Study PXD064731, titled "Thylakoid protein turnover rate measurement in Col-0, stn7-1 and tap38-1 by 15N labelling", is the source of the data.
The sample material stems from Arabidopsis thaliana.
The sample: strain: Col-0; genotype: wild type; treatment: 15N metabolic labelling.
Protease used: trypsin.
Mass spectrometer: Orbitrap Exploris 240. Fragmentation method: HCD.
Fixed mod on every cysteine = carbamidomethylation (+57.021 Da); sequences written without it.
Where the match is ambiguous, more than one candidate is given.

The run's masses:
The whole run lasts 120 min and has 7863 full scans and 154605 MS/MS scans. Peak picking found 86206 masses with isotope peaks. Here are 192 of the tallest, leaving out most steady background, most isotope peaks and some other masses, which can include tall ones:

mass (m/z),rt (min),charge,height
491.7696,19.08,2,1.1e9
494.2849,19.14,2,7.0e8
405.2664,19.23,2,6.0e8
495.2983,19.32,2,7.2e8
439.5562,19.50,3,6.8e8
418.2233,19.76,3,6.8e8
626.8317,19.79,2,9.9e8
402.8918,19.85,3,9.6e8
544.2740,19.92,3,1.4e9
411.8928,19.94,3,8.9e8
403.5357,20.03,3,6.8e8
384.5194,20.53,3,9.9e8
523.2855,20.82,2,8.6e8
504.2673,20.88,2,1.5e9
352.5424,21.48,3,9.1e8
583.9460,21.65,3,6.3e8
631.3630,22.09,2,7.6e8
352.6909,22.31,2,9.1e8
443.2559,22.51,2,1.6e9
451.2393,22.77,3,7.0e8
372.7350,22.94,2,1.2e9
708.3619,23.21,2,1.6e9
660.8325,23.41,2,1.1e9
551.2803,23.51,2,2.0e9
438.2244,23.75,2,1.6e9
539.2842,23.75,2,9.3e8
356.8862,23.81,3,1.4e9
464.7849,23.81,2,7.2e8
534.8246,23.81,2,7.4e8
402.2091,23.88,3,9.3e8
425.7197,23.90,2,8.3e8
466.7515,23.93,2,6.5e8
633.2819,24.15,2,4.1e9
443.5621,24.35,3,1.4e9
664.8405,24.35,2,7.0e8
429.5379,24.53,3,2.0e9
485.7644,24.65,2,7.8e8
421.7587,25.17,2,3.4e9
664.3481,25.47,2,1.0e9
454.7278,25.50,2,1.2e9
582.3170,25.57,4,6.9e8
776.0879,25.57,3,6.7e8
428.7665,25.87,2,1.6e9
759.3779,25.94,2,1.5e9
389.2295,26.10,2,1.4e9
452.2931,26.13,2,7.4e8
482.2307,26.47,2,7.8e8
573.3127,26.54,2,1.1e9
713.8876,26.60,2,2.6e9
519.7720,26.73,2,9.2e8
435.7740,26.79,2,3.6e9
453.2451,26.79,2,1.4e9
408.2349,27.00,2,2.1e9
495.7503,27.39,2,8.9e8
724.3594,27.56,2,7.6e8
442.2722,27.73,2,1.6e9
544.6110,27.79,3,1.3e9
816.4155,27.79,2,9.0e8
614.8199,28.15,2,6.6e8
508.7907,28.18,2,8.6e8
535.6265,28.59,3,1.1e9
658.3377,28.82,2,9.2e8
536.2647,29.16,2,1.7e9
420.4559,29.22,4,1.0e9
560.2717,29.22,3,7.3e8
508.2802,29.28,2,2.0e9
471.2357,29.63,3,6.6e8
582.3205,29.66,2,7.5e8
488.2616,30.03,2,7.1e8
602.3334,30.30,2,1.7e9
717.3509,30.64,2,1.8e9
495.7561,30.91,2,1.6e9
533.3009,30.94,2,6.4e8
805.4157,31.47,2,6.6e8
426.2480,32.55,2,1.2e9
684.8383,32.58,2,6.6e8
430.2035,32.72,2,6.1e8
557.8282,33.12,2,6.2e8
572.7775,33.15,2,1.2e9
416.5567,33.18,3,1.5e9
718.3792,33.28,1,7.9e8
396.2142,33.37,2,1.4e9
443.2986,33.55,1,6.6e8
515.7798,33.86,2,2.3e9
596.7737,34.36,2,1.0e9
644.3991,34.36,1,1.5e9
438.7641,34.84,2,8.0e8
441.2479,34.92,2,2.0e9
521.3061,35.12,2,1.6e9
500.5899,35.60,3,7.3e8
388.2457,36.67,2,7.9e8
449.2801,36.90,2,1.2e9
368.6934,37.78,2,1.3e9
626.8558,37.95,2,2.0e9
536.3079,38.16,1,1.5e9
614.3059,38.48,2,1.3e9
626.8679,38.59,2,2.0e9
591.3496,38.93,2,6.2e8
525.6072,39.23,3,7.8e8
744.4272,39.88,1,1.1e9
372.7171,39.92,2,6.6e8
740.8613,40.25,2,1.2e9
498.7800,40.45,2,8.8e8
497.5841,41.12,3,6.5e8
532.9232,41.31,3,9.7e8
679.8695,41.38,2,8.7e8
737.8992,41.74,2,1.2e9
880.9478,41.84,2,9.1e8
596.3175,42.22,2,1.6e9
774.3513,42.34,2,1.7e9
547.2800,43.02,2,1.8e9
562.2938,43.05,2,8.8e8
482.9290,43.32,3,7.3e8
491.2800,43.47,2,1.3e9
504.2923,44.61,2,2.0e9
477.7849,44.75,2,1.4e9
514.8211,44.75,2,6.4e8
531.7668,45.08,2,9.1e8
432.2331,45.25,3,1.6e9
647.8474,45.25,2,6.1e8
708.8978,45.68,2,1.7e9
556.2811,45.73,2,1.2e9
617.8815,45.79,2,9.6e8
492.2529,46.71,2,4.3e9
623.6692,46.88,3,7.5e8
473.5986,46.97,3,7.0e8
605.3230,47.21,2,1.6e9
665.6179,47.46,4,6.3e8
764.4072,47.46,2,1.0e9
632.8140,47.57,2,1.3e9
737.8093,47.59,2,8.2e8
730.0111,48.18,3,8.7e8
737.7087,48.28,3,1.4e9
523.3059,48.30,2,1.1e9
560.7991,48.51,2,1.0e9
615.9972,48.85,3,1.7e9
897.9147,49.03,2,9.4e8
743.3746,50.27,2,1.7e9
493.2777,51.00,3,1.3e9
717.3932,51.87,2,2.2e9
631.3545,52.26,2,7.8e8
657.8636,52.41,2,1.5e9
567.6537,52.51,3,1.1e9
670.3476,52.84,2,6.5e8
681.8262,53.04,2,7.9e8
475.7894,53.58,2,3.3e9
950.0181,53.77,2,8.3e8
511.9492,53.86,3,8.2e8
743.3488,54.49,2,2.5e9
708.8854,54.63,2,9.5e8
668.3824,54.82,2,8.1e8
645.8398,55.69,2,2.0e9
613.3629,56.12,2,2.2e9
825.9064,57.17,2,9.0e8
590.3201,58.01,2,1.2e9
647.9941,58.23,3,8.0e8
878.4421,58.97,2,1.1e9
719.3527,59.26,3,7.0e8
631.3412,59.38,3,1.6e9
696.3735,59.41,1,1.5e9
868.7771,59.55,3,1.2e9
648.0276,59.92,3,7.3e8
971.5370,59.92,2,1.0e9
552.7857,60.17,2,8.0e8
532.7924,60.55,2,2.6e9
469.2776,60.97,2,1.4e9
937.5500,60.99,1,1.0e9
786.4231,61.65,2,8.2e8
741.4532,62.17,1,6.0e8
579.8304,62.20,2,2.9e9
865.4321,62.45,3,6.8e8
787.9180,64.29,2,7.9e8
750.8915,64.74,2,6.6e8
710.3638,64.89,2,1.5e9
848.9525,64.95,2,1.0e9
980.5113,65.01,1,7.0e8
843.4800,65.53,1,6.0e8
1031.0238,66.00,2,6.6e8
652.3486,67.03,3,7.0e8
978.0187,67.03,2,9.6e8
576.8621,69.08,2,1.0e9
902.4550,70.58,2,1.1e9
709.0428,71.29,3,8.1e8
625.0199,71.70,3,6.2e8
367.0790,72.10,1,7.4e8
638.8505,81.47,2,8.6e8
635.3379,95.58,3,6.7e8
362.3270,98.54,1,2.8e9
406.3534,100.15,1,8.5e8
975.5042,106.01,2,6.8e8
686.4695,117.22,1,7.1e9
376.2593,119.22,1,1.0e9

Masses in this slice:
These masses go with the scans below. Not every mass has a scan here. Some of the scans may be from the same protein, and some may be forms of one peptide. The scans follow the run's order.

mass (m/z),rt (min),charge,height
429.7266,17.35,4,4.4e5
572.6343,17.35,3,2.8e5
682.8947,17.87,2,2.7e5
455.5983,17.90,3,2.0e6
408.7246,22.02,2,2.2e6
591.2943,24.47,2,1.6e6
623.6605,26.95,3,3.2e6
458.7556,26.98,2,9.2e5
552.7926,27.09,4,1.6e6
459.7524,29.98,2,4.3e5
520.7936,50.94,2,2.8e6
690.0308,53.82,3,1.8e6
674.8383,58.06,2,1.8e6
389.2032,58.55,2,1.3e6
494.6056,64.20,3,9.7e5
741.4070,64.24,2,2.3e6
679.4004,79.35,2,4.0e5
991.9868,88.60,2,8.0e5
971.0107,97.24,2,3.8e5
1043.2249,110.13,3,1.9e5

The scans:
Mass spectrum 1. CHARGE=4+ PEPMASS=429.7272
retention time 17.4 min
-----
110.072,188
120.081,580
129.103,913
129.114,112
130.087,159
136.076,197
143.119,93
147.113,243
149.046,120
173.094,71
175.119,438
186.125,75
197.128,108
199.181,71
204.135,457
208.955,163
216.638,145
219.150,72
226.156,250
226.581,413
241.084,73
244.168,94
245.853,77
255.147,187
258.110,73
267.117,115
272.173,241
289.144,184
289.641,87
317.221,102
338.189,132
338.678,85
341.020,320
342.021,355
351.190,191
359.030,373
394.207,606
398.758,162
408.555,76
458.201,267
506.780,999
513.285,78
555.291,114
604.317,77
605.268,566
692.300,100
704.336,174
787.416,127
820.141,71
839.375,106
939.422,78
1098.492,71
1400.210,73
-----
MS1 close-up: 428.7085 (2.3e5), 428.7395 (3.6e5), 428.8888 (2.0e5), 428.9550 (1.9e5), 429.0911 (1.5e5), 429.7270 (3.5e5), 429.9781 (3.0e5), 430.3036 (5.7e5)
Candidates, best first:
1. GREDFVPKPEETRR (strong, 90%)
Annotated peaks: [(120.081, "immonium F"), (129.114, "immonium R"), (175.119, "y1"), (216.638, "y3++"), (338.189, "y8+++"), (394.207, "y6++"), (458.201, "b4"), (506.780, "y8++"), (605.268, "b5"), (704.336, "b6")]

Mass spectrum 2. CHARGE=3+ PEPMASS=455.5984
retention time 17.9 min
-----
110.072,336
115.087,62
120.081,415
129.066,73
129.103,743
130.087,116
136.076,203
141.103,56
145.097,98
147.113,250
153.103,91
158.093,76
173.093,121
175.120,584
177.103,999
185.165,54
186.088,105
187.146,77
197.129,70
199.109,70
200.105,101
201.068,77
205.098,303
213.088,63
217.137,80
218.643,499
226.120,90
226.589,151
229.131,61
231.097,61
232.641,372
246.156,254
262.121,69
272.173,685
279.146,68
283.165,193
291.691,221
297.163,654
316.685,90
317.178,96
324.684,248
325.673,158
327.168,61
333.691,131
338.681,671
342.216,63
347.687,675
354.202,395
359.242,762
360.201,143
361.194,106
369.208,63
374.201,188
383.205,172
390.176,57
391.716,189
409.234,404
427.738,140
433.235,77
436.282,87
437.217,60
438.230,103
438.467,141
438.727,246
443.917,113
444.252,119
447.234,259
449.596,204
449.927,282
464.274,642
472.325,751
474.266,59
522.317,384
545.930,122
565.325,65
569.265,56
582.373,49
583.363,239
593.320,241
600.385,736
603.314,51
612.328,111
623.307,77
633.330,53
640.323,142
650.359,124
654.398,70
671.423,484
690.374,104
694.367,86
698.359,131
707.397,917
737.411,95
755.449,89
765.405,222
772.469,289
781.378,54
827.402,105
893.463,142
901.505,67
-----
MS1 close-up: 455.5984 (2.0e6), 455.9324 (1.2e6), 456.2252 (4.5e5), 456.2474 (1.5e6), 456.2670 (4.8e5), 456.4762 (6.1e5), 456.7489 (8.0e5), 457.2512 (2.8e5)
Candidates, best first:
1. LRGHETAQILAR (very strong, 99%)
Annotated peaks: [(110.072, "immonium H"), (145.097, "int. TA-CO"), (158.093, "y1-NH3"), (173.093, "int. TA"), (175.120, "y1"), (200.105, "int. AQ"), (213.088, "int. ET-H2O"), (229.131, "y2-NH3"), (231.097, "int. ET"), (232.641, "b4++"), (246.156, "y2"), (297.163, "b5++"), (338.681, "b6-H2O++"), (342.216, "y3-NH3"), (347.687, "b6++"), (359.242, "y3"), (374.201, "b7-H2O++"), (383.205, "b7++"), (436.282, "a4"), (438.230, "b8-H2O++"), (447.234, "b8++"), (449.596, "precursor-H2O+++"), (449.927, "precursor-NH3+++"), (464.274, "b4"), (472.325, "y4"), (565.325, "a5"), (583.363, "y5-NH3"), (593.320, "b5"), (600.385, "y5"), (654.398, "y6-NH3"), (671.423, "y6"), (694.367, "b6"), (737.411, "a7"), (755.449, "y7-NH3"), (765.405, "b7"), (772.469, "y7"), (893.463, "b8"), (901.505, "y8")]

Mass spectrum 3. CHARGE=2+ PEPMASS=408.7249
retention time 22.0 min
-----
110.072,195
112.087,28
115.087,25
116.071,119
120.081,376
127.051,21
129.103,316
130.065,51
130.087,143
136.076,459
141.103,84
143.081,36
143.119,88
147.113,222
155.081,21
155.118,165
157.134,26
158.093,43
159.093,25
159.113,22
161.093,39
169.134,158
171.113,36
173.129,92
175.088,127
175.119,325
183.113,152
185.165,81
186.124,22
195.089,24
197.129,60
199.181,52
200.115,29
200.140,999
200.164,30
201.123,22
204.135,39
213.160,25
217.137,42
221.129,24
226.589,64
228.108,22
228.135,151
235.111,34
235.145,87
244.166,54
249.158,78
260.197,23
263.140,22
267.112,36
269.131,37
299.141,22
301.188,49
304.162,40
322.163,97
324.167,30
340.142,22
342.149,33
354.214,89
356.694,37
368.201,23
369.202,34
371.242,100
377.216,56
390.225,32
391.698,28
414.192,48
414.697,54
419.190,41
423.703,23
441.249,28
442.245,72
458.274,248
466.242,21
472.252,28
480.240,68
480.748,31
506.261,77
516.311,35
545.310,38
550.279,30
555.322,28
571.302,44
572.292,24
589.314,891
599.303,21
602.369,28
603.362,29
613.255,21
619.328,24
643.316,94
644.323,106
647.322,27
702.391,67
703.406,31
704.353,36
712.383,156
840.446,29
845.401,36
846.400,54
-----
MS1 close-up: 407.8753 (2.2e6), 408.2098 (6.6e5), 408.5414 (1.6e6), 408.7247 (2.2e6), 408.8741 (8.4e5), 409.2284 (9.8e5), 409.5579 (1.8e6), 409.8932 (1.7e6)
Candidates, best first:
1. NIMSPVR (very strong, 99%)
Annotated peaks: [(112.087, "immonium R-NH3"), (158.093, "y1-NH3"), (175.119, "y1"), (200.140, "a2"), (221.129, "y4-NH3++"), (228.135, "b2"), (342.149, "b3-NH3"), (354.214, "y3-NH3"), (371.242, "y3"), (441.249, "y4-NH3"), (458.274, "y4"), (571.302, "y5-H2O"), (572.292, "y5-NH3"), (589.314, "y5")]

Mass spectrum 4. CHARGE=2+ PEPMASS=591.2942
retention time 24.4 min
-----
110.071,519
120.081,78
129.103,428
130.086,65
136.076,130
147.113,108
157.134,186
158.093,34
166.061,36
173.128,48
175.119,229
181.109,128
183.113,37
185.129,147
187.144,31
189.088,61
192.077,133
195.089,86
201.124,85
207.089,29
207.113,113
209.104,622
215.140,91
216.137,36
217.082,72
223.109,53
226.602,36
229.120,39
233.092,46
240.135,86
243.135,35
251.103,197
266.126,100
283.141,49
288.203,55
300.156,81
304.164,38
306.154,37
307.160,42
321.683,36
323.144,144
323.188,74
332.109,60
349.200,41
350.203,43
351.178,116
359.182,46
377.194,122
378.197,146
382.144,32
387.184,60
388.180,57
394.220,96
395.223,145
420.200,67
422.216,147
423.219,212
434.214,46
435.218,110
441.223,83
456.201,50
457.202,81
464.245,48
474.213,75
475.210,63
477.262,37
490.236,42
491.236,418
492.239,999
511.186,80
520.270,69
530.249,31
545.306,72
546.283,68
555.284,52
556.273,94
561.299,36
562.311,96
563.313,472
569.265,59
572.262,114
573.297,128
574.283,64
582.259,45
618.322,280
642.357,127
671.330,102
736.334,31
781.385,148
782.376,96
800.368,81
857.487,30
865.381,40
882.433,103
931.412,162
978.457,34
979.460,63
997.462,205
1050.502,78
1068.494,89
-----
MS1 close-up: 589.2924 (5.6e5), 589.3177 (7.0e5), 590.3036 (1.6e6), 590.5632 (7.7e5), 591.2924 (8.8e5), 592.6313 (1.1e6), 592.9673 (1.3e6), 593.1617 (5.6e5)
Candidates, best first:
1. LADTYGSGELR (very strong, 99%)
Annotated peaks: [(136.076, "immonium Y"), (157.134, "a2"), (158.093, "y1-NH3"), (175.119, "y1"), (185.129, "b2"), (288.203, "y2"), (300.156, "b3"), (561.299, "y5"), (618.322, "y6"), (781.385, "y7"), (882.433, "y8"), (997.462, "y9"), (1068.494, "y10")]

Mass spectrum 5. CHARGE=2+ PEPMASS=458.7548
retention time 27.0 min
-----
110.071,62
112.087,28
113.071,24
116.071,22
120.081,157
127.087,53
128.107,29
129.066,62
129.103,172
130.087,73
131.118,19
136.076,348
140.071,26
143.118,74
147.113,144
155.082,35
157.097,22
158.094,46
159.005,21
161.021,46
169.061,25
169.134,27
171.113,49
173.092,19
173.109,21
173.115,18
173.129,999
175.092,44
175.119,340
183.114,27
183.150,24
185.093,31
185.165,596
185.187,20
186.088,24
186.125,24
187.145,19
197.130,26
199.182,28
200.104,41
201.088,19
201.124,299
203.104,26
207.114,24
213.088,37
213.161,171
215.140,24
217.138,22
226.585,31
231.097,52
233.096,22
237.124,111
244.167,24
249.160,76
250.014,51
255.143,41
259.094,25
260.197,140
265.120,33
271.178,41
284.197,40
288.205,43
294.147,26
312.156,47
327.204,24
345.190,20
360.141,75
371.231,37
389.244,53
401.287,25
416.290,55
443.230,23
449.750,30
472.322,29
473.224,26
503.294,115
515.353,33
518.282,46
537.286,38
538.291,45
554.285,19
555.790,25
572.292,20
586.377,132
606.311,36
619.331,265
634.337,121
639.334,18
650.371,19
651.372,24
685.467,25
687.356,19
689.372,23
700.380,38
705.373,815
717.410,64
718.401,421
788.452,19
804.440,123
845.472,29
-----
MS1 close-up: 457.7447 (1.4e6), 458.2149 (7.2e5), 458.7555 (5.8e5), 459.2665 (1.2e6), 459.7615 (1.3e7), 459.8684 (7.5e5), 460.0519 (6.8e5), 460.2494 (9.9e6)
Candidates, best first:
1. AGAMNALIR (strong, 90%)
Annotated peaks: [(112.087, "immonium R-NH3"), (129.066, "b2"), (158.094, "y1-NH3"), (175.119, "y1"), (200.104, "b3"), (271.178, "y2-NH3"), (288.205, "y2"), (401.287, "y3"), (449.750, "precursor-H2O++"), (472.322, "y4"), (586.377, "y5"), (700.380, "y6-NH3"), (717.410, "y6"), (788.452, "y7"), (845.472, "y8")]

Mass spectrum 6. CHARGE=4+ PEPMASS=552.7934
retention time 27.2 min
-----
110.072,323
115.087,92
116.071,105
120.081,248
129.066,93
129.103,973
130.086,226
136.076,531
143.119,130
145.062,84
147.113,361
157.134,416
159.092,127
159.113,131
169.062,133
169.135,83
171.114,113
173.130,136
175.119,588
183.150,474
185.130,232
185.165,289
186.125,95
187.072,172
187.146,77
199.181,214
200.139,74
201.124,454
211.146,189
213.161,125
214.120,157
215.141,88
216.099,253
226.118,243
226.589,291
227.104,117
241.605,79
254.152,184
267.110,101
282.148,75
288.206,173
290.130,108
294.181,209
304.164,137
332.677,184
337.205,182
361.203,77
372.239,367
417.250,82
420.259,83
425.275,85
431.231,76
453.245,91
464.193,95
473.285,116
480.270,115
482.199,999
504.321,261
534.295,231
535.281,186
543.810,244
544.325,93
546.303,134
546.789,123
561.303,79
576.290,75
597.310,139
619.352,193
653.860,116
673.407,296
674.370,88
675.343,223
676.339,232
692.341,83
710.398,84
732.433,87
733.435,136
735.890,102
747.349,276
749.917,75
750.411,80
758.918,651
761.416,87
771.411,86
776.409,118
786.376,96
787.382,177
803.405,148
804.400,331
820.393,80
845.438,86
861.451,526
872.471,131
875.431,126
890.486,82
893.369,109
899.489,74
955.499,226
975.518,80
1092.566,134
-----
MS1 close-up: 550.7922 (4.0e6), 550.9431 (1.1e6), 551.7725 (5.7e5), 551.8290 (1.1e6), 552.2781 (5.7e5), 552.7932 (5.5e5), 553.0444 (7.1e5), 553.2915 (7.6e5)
Candidates, best first:
1. HESQPIPLLTHGHTVSGEIR (very strong, 99%)
Annotated peaks: [(110.072, "immonium H"), (175.119, "y1"), (241.605, "b4++"), (267.110, "b2"), (288.206, "y2"), (290.130, "b5++"), (417.250, "y3"), (464.193, "b4-H2O"), (482.199, "b4"), (546.789, "y10++"), (561.303, "y5"), (597.310, "y11++"), (653.860, "y12++"), (692.341, "b6"), (710.398, "y13++"), (749.917, "y14-H2O++"), (750.411, "y14-NH3++"), (758.918, "y14++"), (761.416, "y7"), (955.499, "y9"), (1092.566, "y10")]

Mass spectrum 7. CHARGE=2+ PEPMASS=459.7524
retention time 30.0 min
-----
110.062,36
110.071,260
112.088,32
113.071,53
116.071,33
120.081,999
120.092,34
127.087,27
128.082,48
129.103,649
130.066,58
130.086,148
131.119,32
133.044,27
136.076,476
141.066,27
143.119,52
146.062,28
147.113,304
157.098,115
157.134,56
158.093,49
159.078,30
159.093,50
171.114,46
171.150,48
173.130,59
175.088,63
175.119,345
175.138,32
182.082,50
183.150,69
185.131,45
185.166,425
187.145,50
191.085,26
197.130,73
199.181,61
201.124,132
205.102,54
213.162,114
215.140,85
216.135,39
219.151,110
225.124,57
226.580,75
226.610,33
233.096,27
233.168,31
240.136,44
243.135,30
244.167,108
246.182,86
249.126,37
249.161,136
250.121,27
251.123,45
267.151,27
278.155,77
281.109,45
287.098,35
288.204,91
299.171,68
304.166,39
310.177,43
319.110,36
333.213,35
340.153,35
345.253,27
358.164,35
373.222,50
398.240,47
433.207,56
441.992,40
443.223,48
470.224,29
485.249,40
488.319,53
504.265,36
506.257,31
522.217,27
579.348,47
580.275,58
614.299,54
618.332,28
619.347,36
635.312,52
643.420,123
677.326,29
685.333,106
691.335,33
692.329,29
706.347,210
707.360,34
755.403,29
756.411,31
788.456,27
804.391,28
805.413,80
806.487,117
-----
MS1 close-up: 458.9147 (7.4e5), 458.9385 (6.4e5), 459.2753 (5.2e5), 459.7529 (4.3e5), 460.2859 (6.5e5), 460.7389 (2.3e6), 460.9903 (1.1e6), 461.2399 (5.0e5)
Candidates, best first:
1. IVALEDMK (very strong, 99%)
Annotated peaks: [(129.103, "y1-H2O"), (130.086, "y1-NH3"), (147.113, "y1"), (185.166, "a2"), (213.162, "b2"), (278.155, "y2"), (522.217, "y4"), (635.312, "y5"), (706.347, "y6"), (805.413, "y7")]

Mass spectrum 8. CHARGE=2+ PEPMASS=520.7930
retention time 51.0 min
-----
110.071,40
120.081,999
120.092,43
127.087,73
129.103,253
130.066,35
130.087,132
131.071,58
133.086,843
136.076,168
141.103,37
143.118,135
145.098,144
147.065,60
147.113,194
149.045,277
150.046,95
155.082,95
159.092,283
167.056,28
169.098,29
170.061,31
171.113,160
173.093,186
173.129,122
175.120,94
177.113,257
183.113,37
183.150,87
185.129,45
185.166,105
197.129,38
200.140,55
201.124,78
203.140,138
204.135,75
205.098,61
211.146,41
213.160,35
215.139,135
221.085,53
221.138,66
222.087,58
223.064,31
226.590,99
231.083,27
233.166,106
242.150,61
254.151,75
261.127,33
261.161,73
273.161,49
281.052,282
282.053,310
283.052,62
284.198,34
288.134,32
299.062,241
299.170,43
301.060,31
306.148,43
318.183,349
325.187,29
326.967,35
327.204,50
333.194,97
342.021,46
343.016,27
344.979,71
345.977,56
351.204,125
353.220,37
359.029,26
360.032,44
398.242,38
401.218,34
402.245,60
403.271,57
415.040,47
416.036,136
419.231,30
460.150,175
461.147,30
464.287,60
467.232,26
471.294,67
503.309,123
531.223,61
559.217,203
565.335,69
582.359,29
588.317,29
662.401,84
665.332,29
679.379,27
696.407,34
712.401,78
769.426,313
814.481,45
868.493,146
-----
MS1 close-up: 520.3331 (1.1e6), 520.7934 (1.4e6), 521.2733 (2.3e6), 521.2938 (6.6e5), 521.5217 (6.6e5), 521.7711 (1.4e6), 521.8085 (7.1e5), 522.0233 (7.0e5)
Candidates, best first:
1. ATVGFTLFGK (very strong, 99%)
Annotated peaks: [(120.081, "immonium F"), (129.103, "y1-H2O"), (130.087, "y1-NH3"), (145.098, "a2"), (147.113, "y1"), (155.082, "b2-H2O"), (173.093, "b2"), (204.135, "y2"), (254.151, "b3-H2O"), (288.134, "int. GFT-H2O"), (306.148, "int. GFT"), (318.183, "int. LFG"), (333.194, "y3-H2O"), (351.204, "y3"), (419.231, "int. GFTL"), (464.287, "y4"), (565.335, "y5"), (712.401, "y6"), (769.426, "y7"), (868.493, "y8")]

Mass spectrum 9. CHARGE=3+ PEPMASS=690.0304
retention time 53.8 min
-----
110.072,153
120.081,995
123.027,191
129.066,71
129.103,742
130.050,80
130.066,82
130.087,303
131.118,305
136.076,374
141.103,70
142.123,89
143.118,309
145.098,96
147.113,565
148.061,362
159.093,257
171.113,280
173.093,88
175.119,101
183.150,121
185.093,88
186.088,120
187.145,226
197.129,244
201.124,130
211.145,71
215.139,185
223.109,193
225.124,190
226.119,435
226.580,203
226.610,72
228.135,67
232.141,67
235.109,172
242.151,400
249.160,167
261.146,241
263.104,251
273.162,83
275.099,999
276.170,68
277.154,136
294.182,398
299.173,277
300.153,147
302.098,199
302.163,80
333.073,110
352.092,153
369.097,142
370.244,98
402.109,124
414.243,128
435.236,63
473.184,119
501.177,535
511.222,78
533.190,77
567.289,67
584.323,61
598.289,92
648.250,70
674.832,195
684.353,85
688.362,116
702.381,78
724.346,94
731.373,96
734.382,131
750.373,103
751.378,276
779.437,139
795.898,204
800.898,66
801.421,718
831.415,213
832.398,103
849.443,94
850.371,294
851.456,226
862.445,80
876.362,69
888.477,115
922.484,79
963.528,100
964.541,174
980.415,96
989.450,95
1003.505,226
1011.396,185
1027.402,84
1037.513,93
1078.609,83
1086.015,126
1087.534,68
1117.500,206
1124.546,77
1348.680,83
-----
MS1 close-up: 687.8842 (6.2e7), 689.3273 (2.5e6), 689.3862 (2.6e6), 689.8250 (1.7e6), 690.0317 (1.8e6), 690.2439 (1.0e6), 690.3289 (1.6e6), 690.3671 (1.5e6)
Candidates, best first:
1. [Gln->pyro-Glu]-QINKPRPVDDSDLEAIFK (very strong, 99%)
Annotated peaks: [(120.081, "immonium F"), (129.103, "y1-H2O"), (130.087, "y1-NH3"), (147.113, "y1"), (197.129, "a2"), (225.124, "b2"), (276.170, "y2-H2O"), (277.154, "y2-NH3"), (294.182, "y2"), (674.832, "b12++"), (684.353, "precursor-NH3+++"), (731.373, "b13++"), (795.898, "b14++"), (801.421, "y14++"), (831.415, "b15++"), (922.484, "y8"), (1037.513, "y9"), (1348.680, "y12")]

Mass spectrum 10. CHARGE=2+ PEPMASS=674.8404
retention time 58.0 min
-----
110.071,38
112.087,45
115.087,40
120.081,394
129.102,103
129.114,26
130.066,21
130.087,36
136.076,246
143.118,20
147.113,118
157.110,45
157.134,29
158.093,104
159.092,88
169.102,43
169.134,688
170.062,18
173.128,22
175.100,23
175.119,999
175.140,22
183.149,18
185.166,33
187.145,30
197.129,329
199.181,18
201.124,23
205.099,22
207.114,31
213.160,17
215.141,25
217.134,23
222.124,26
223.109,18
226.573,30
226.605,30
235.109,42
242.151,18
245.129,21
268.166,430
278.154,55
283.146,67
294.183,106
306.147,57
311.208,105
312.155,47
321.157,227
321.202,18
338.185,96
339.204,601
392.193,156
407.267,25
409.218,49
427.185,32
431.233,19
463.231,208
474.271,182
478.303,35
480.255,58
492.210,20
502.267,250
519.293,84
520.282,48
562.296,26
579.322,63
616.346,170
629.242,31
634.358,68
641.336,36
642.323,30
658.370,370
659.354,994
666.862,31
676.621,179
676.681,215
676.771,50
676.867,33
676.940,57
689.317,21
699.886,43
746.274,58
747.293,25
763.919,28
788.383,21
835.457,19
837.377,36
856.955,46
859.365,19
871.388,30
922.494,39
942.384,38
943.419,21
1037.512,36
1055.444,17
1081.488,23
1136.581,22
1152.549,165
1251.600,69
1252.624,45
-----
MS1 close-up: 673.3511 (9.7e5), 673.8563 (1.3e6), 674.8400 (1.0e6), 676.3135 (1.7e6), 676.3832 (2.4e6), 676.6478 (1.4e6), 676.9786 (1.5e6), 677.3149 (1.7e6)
Relative to scan 9, this peptide measures about 719.40 Da lighter. The peaks in common include that scan's y1, y2, y8 and y9.
Candidates, best first:
1. PVDDSDLEAIFK (very strong, 98%)
Annotated peaks: [(120.081, "immonium F"), (129.102, "y1-H2O"), (130.087, "y1-NH3"), (147.113, "y1"), (169.134, "a2"), (197.129, "b2"), (294.183, "y2"), (312.155, "b3"), (407.267, "y3"), (409.218, "y7-H2O++"), (427.185, "b4"), (478.303, "y4"), (629.242, "b6"), (835.457, "y7"), (922.494, "y8"), (1037.512, "y9"), (1152.549, "y10"), (1251.600, "y11")]

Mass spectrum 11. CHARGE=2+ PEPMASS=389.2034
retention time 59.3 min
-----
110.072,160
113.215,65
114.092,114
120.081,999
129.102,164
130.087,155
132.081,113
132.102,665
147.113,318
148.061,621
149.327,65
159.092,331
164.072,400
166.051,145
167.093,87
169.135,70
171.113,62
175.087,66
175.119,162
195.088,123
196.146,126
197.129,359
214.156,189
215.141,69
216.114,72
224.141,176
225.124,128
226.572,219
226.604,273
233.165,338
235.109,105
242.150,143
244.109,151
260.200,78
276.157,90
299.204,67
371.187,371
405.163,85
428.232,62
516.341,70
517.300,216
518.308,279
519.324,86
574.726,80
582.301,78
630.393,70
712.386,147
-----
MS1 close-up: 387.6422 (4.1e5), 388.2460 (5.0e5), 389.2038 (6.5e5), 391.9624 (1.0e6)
Candidates, best first:
1. LGAEMTR (very weak, 35%)
Annotated peaks: [(171.113, "b2"), (175.119, "y1"), (214.156, "a3"), (224.141, "b3-H2O"), (242.150, "b3"), (371.187, "b4")]

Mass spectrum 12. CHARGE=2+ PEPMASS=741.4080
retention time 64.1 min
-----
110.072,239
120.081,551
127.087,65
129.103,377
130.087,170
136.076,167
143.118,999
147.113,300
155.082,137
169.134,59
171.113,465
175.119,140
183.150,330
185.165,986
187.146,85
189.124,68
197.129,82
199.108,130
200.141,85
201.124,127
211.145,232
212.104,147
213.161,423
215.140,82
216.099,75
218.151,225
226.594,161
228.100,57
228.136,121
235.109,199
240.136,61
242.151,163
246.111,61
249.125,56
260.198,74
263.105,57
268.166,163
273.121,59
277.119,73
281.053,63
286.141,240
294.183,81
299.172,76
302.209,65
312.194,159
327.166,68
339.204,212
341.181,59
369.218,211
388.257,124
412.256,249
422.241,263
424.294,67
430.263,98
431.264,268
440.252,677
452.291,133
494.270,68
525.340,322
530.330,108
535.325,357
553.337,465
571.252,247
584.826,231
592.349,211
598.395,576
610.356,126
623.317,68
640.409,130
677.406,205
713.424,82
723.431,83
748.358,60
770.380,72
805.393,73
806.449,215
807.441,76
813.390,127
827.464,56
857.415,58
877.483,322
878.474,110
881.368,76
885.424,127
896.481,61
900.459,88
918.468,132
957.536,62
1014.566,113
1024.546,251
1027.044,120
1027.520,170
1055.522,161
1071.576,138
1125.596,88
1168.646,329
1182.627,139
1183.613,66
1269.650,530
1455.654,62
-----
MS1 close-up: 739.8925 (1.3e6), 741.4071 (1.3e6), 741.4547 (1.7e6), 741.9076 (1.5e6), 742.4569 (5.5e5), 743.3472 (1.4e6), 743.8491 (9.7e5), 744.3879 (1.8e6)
Candidates, best first:
1. VLSGTFAEFVGNLK (very strong, 99%)
Annotated peaks: [(120.081, "immonium F"), (129.103, "y1-H2O"), (130.087, "y1-NH3"), (147.113, "y1"), (185.165, "a2"), (213.161, "b2"), (228.100, "int. SGT-H2O"), (246.111, "int. SGT"), (260.198, "y2"), (339.204, "b4-H2O"), (431.264, "y4"), (440.252, "b5-H2O"), (530.330, "y5"), (677.406, "y6"), (806.449, "y7"), (877.483, "y8"), (1024.546, "y9"), (1125.596, "y10"), (1182.627, "y11"), (1269.650, "y12")]

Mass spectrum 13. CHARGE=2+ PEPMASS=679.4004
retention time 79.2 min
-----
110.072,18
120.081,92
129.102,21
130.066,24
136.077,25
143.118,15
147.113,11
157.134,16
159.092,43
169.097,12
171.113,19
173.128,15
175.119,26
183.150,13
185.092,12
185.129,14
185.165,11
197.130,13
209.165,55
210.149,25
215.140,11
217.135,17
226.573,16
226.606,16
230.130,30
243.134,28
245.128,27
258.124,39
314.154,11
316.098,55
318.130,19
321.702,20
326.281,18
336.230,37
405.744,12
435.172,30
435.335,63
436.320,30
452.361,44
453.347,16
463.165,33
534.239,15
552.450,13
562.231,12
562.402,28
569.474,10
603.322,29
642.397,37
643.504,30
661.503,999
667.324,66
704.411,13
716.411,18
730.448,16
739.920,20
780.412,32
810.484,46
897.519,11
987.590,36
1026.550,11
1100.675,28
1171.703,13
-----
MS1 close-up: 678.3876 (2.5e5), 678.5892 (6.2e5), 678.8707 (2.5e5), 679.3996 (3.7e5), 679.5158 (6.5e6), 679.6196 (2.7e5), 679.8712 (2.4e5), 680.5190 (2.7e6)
Candidates, best first:
1. WALGSIEILLSR (strong, 90%)
Annotated peaks: [(159.092, "immonium W"), (175.119, "y1"), (230.130, "a2"), (245.128, "y2-NH3"), (258.124, "b2"), (730.448, "y6"), (987.590, "y9"), (1100.675, "y10"), (1171.703, "y11")]

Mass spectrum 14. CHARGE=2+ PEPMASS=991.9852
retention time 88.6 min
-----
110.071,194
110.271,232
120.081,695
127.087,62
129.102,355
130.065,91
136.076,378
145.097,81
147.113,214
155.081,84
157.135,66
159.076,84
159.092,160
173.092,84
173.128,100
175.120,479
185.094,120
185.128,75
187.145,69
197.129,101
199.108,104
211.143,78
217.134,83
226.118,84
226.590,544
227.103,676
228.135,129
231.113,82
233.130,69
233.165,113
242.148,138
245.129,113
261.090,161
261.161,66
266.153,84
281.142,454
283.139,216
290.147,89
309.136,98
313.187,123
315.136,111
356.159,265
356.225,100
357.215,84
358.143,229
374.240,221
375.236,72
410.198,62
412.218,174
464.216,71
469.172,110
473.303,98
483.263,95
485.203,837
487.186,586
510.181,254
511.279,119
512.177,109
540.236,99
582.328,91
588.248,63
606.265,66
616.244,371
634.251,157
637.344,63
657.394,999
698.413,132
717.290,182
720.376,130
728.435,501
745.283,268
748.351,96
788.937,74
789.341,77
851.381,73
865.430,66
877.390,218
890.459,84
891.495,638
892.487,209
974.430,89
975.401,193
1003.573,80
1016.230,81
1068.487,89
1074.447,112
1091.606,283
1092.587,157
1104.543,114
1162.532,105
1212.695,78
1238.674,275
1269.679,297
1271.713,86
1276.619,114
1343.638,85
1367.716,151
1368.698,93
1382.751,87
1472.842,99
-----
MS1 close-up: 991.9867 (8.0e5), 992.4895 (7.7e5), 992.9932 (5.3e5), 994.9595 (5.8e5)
Candidates, best first:
1. [Gln->pyro-Glu]-QFPEMEFTVYAPSVQVK (very strong, 99%)
Annotated peaks: [(120.081, "immonium F"), (129.102, "y1-H2O"), (136.076, "immonium Y"), (147.113, "y1"), (231.113, "a2"), (356.159, "b3"), (357.215, "y3-NH3"), (358.143, "int. PEM"), (374.240, "y3"), (412.218, "int. PSVQ"), (473.303, "y4"), (485.203, "b4"), (487.186, "int. PEME"), (588.248, "a5"), (616.244, "b5"), (634.251, "int. PEMEF"), (657.394, "y6"), (717.290, "a6"), (728.435, "y7"), (745.283, "b6"), (891.495, "y8"), (975.401, "b8-H2O"), (1074.447, "b9-H2O"), (1091.606, "y10"), (1238.674, "y11"), (1367.716, "y12")]

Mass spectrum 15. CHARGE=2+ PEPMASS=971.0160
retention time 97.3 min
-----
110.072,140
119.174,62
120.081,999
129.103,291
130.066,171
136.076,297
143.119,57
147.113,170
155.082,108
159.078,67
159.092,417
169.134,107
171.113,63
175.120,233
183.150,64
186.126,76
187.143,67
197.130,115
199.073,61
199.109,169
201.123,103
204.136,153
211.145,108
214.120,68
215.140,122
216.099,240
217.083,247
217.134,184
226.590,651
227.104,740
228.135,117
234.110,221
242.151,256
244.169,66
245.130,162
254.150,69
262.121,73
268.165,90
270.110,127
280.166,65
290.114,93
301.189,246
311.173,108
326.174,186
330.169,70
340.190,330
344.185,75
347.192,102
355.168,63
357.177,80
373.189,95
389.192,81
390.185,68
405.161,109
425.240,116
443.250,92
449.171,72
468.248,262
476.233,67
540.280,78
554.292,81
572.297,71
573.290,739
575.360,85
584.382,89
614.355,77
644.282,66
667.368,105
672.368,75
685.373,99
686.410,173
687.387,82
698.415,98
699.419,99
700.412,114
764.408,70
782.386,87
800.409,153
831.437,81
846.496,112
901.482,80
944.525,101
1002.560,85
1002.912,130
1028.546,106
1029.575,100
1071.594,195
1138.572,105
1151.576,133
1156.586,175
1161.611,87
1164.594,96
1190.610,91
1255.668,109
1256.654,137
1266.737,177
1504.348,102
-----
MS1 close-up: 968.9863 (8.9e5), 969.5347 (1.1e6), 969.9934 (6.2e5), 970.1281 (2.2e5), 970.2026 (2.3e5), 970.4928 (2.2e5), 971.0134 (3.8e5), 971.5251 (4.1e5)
Candidates, best first:
1. ETLVEIDINELVPEIQS (very strong, 99%)
Annotated peaks: [(216.099, "y2-H2O"), (217.083, "y2-NH3"), (234.110, "y2"), (326.174, "b3-H2O"), (330.169, "y3-NH3"), (340.190, "int. PEI"), (344.185, "b3"), (347.192, "y3"), (357.177, "int. INE"), (425.240, "b4-H2O"), (443.250, "b4"), (468.248, "int. PEIQ"), (476.233, "y4"), (554.292, "b5-H2O"), (572.297, "b5"), (573.290, "y5"), (667.368, "b6-H2O"), (672.368, "y6"), (685.373, "b6"), (782.386, "b7-H2O"), (800.409, "b7"), (1028.546, "y9"), (1138.572, "b10-H2O"), (1156.586, "b10"), (1256.654, "y11")]

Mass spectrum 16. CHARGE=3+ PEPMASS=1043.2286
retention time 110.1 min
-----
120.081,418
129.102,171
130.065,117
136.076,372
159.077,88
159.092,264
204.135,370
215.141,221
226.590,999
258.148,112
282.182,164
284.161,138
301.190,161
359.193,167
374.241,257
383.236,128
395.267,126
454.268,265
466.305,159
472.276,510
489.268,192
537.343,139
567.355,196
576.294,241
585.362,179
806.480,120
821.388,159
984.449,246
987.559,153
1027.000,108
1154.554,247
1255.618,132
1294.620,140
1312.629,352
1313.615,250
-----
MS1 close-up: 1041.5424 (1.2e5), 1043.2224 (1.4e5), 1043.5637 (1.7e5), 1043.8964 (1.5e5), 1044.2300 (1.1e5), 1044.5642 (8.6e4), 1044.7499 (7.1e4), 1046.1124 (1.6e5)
Candidates, best first:
1. ITSVAIPIALAASSLYMIGTGIYNMSN[Deamidated]GIGK (strong, 90%)
Annotated peaks: [(129.102, "y1-H2O"), (136.076, "immonium Y"), (159.077, "int. AS"), (204.135, "y2"), (215.141, "b2"), (282.182, "int. AIP"), (284.161, "b3-H2O"), (359.193, "int. TSVA"), (374.241, "y4"), (383.236, "b4-H2O"), (395.267, "int. AIPI"), (454.268, "b5-H2O"), (466.305, "int. PIALA"), (472.276, "b5"), (489.268, "y5"), (537.343, "int. PIALAA"), (567.355, "b6-H2O"), (576.294, "y6"), (585.362, "b6"), (821.388, "y8"), (984.449, "y9"), (1154.554, "y11"), (1255.618, "y12"), (1294.620, "y13-H2O"), (1312.629, "y13")]

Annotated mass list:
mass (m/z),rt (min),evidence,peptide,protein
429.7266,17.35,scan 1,GREDFVPKPEETRR,MCA23.20
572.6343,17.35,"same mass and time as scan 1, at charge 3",GREDFVPKPEETRR,MCA23.20
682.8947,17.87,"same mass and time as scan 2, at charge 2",LRGHETAQILAR,hypothetical protein (A0A654F6U1)
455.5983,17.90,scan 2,LRGHETAQILAR,hypothetical protein (A0A654F6U1)
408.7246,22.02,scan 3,NIMSPVR,SEC31B
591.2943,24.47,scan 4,LADTYGSGELR,NIR1
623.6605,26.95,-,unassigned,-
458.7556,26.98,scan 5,AGAMNALIR,CESA1 (or a close relative)
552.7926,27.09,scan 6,HESQPIPLLTHGHTVSGEIR,CESA1
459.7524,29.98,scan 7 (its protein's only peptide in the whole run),IVALEDMK,GNTI (rests on one peptide)
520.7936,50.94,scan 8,ATVGFTLFGK,hypothetical protein (A0A654F6U1)
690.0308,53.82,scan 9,[Gln->pyro-Glu]-QINKPRPVDDSDLEAIFK,hypothetical protein (A0A654F6U1)
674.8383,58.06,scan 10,PVDDSDLEAIFK,hypothetical protein (A0A654F6U1)
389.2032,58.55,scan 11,LGAEMTR (only a guess),"MCA23.20, if the peptide is right"
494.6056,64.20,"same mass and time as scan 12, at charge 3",VLSGTFAEFVGNLK,hypothetical protein (A0A654F6U1)
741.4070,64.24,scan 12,VLSGTFAEFVGNLK,hypothetical protein (A0A654F6U1)
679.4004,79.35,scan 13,WALGSIEILLSR,CESA1 (or a close relative)
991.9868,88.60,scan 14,[Gln->pyro-Glu]-QFPEMEFTVYAPSVQVK,hypothetical protein (A0A654F6U1)
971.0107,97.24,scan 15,ETLVEIDINELVPEIQS,hypothetical protein (A0A654F6U1)
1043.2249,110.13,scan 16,ITSVAIPIALAASSLYMIGTGIYNMSN[Deamidated]GIGK,COX VIIa-like protein (A0A5S9XUR7)

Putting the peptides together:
- Scans 2, 8, 9, 10, 12, 14 and 15: 7 peptides of hypothetical protein (At3g09210, A0A654F6U1). These scans cover residues 106-117, 122-138, 192-209, 285-298 and 307-333 of its 333 residues.
- Scans 5, 6 and 13: 3 peptides of Cellulose synthase A catalytic subunit 1 [UDP-forming] (CESA1, O48946). These scans cover residues 137-156, 538-546 and 822-833 of its 1081 residues. 2 of the peptides could also come from a close relative.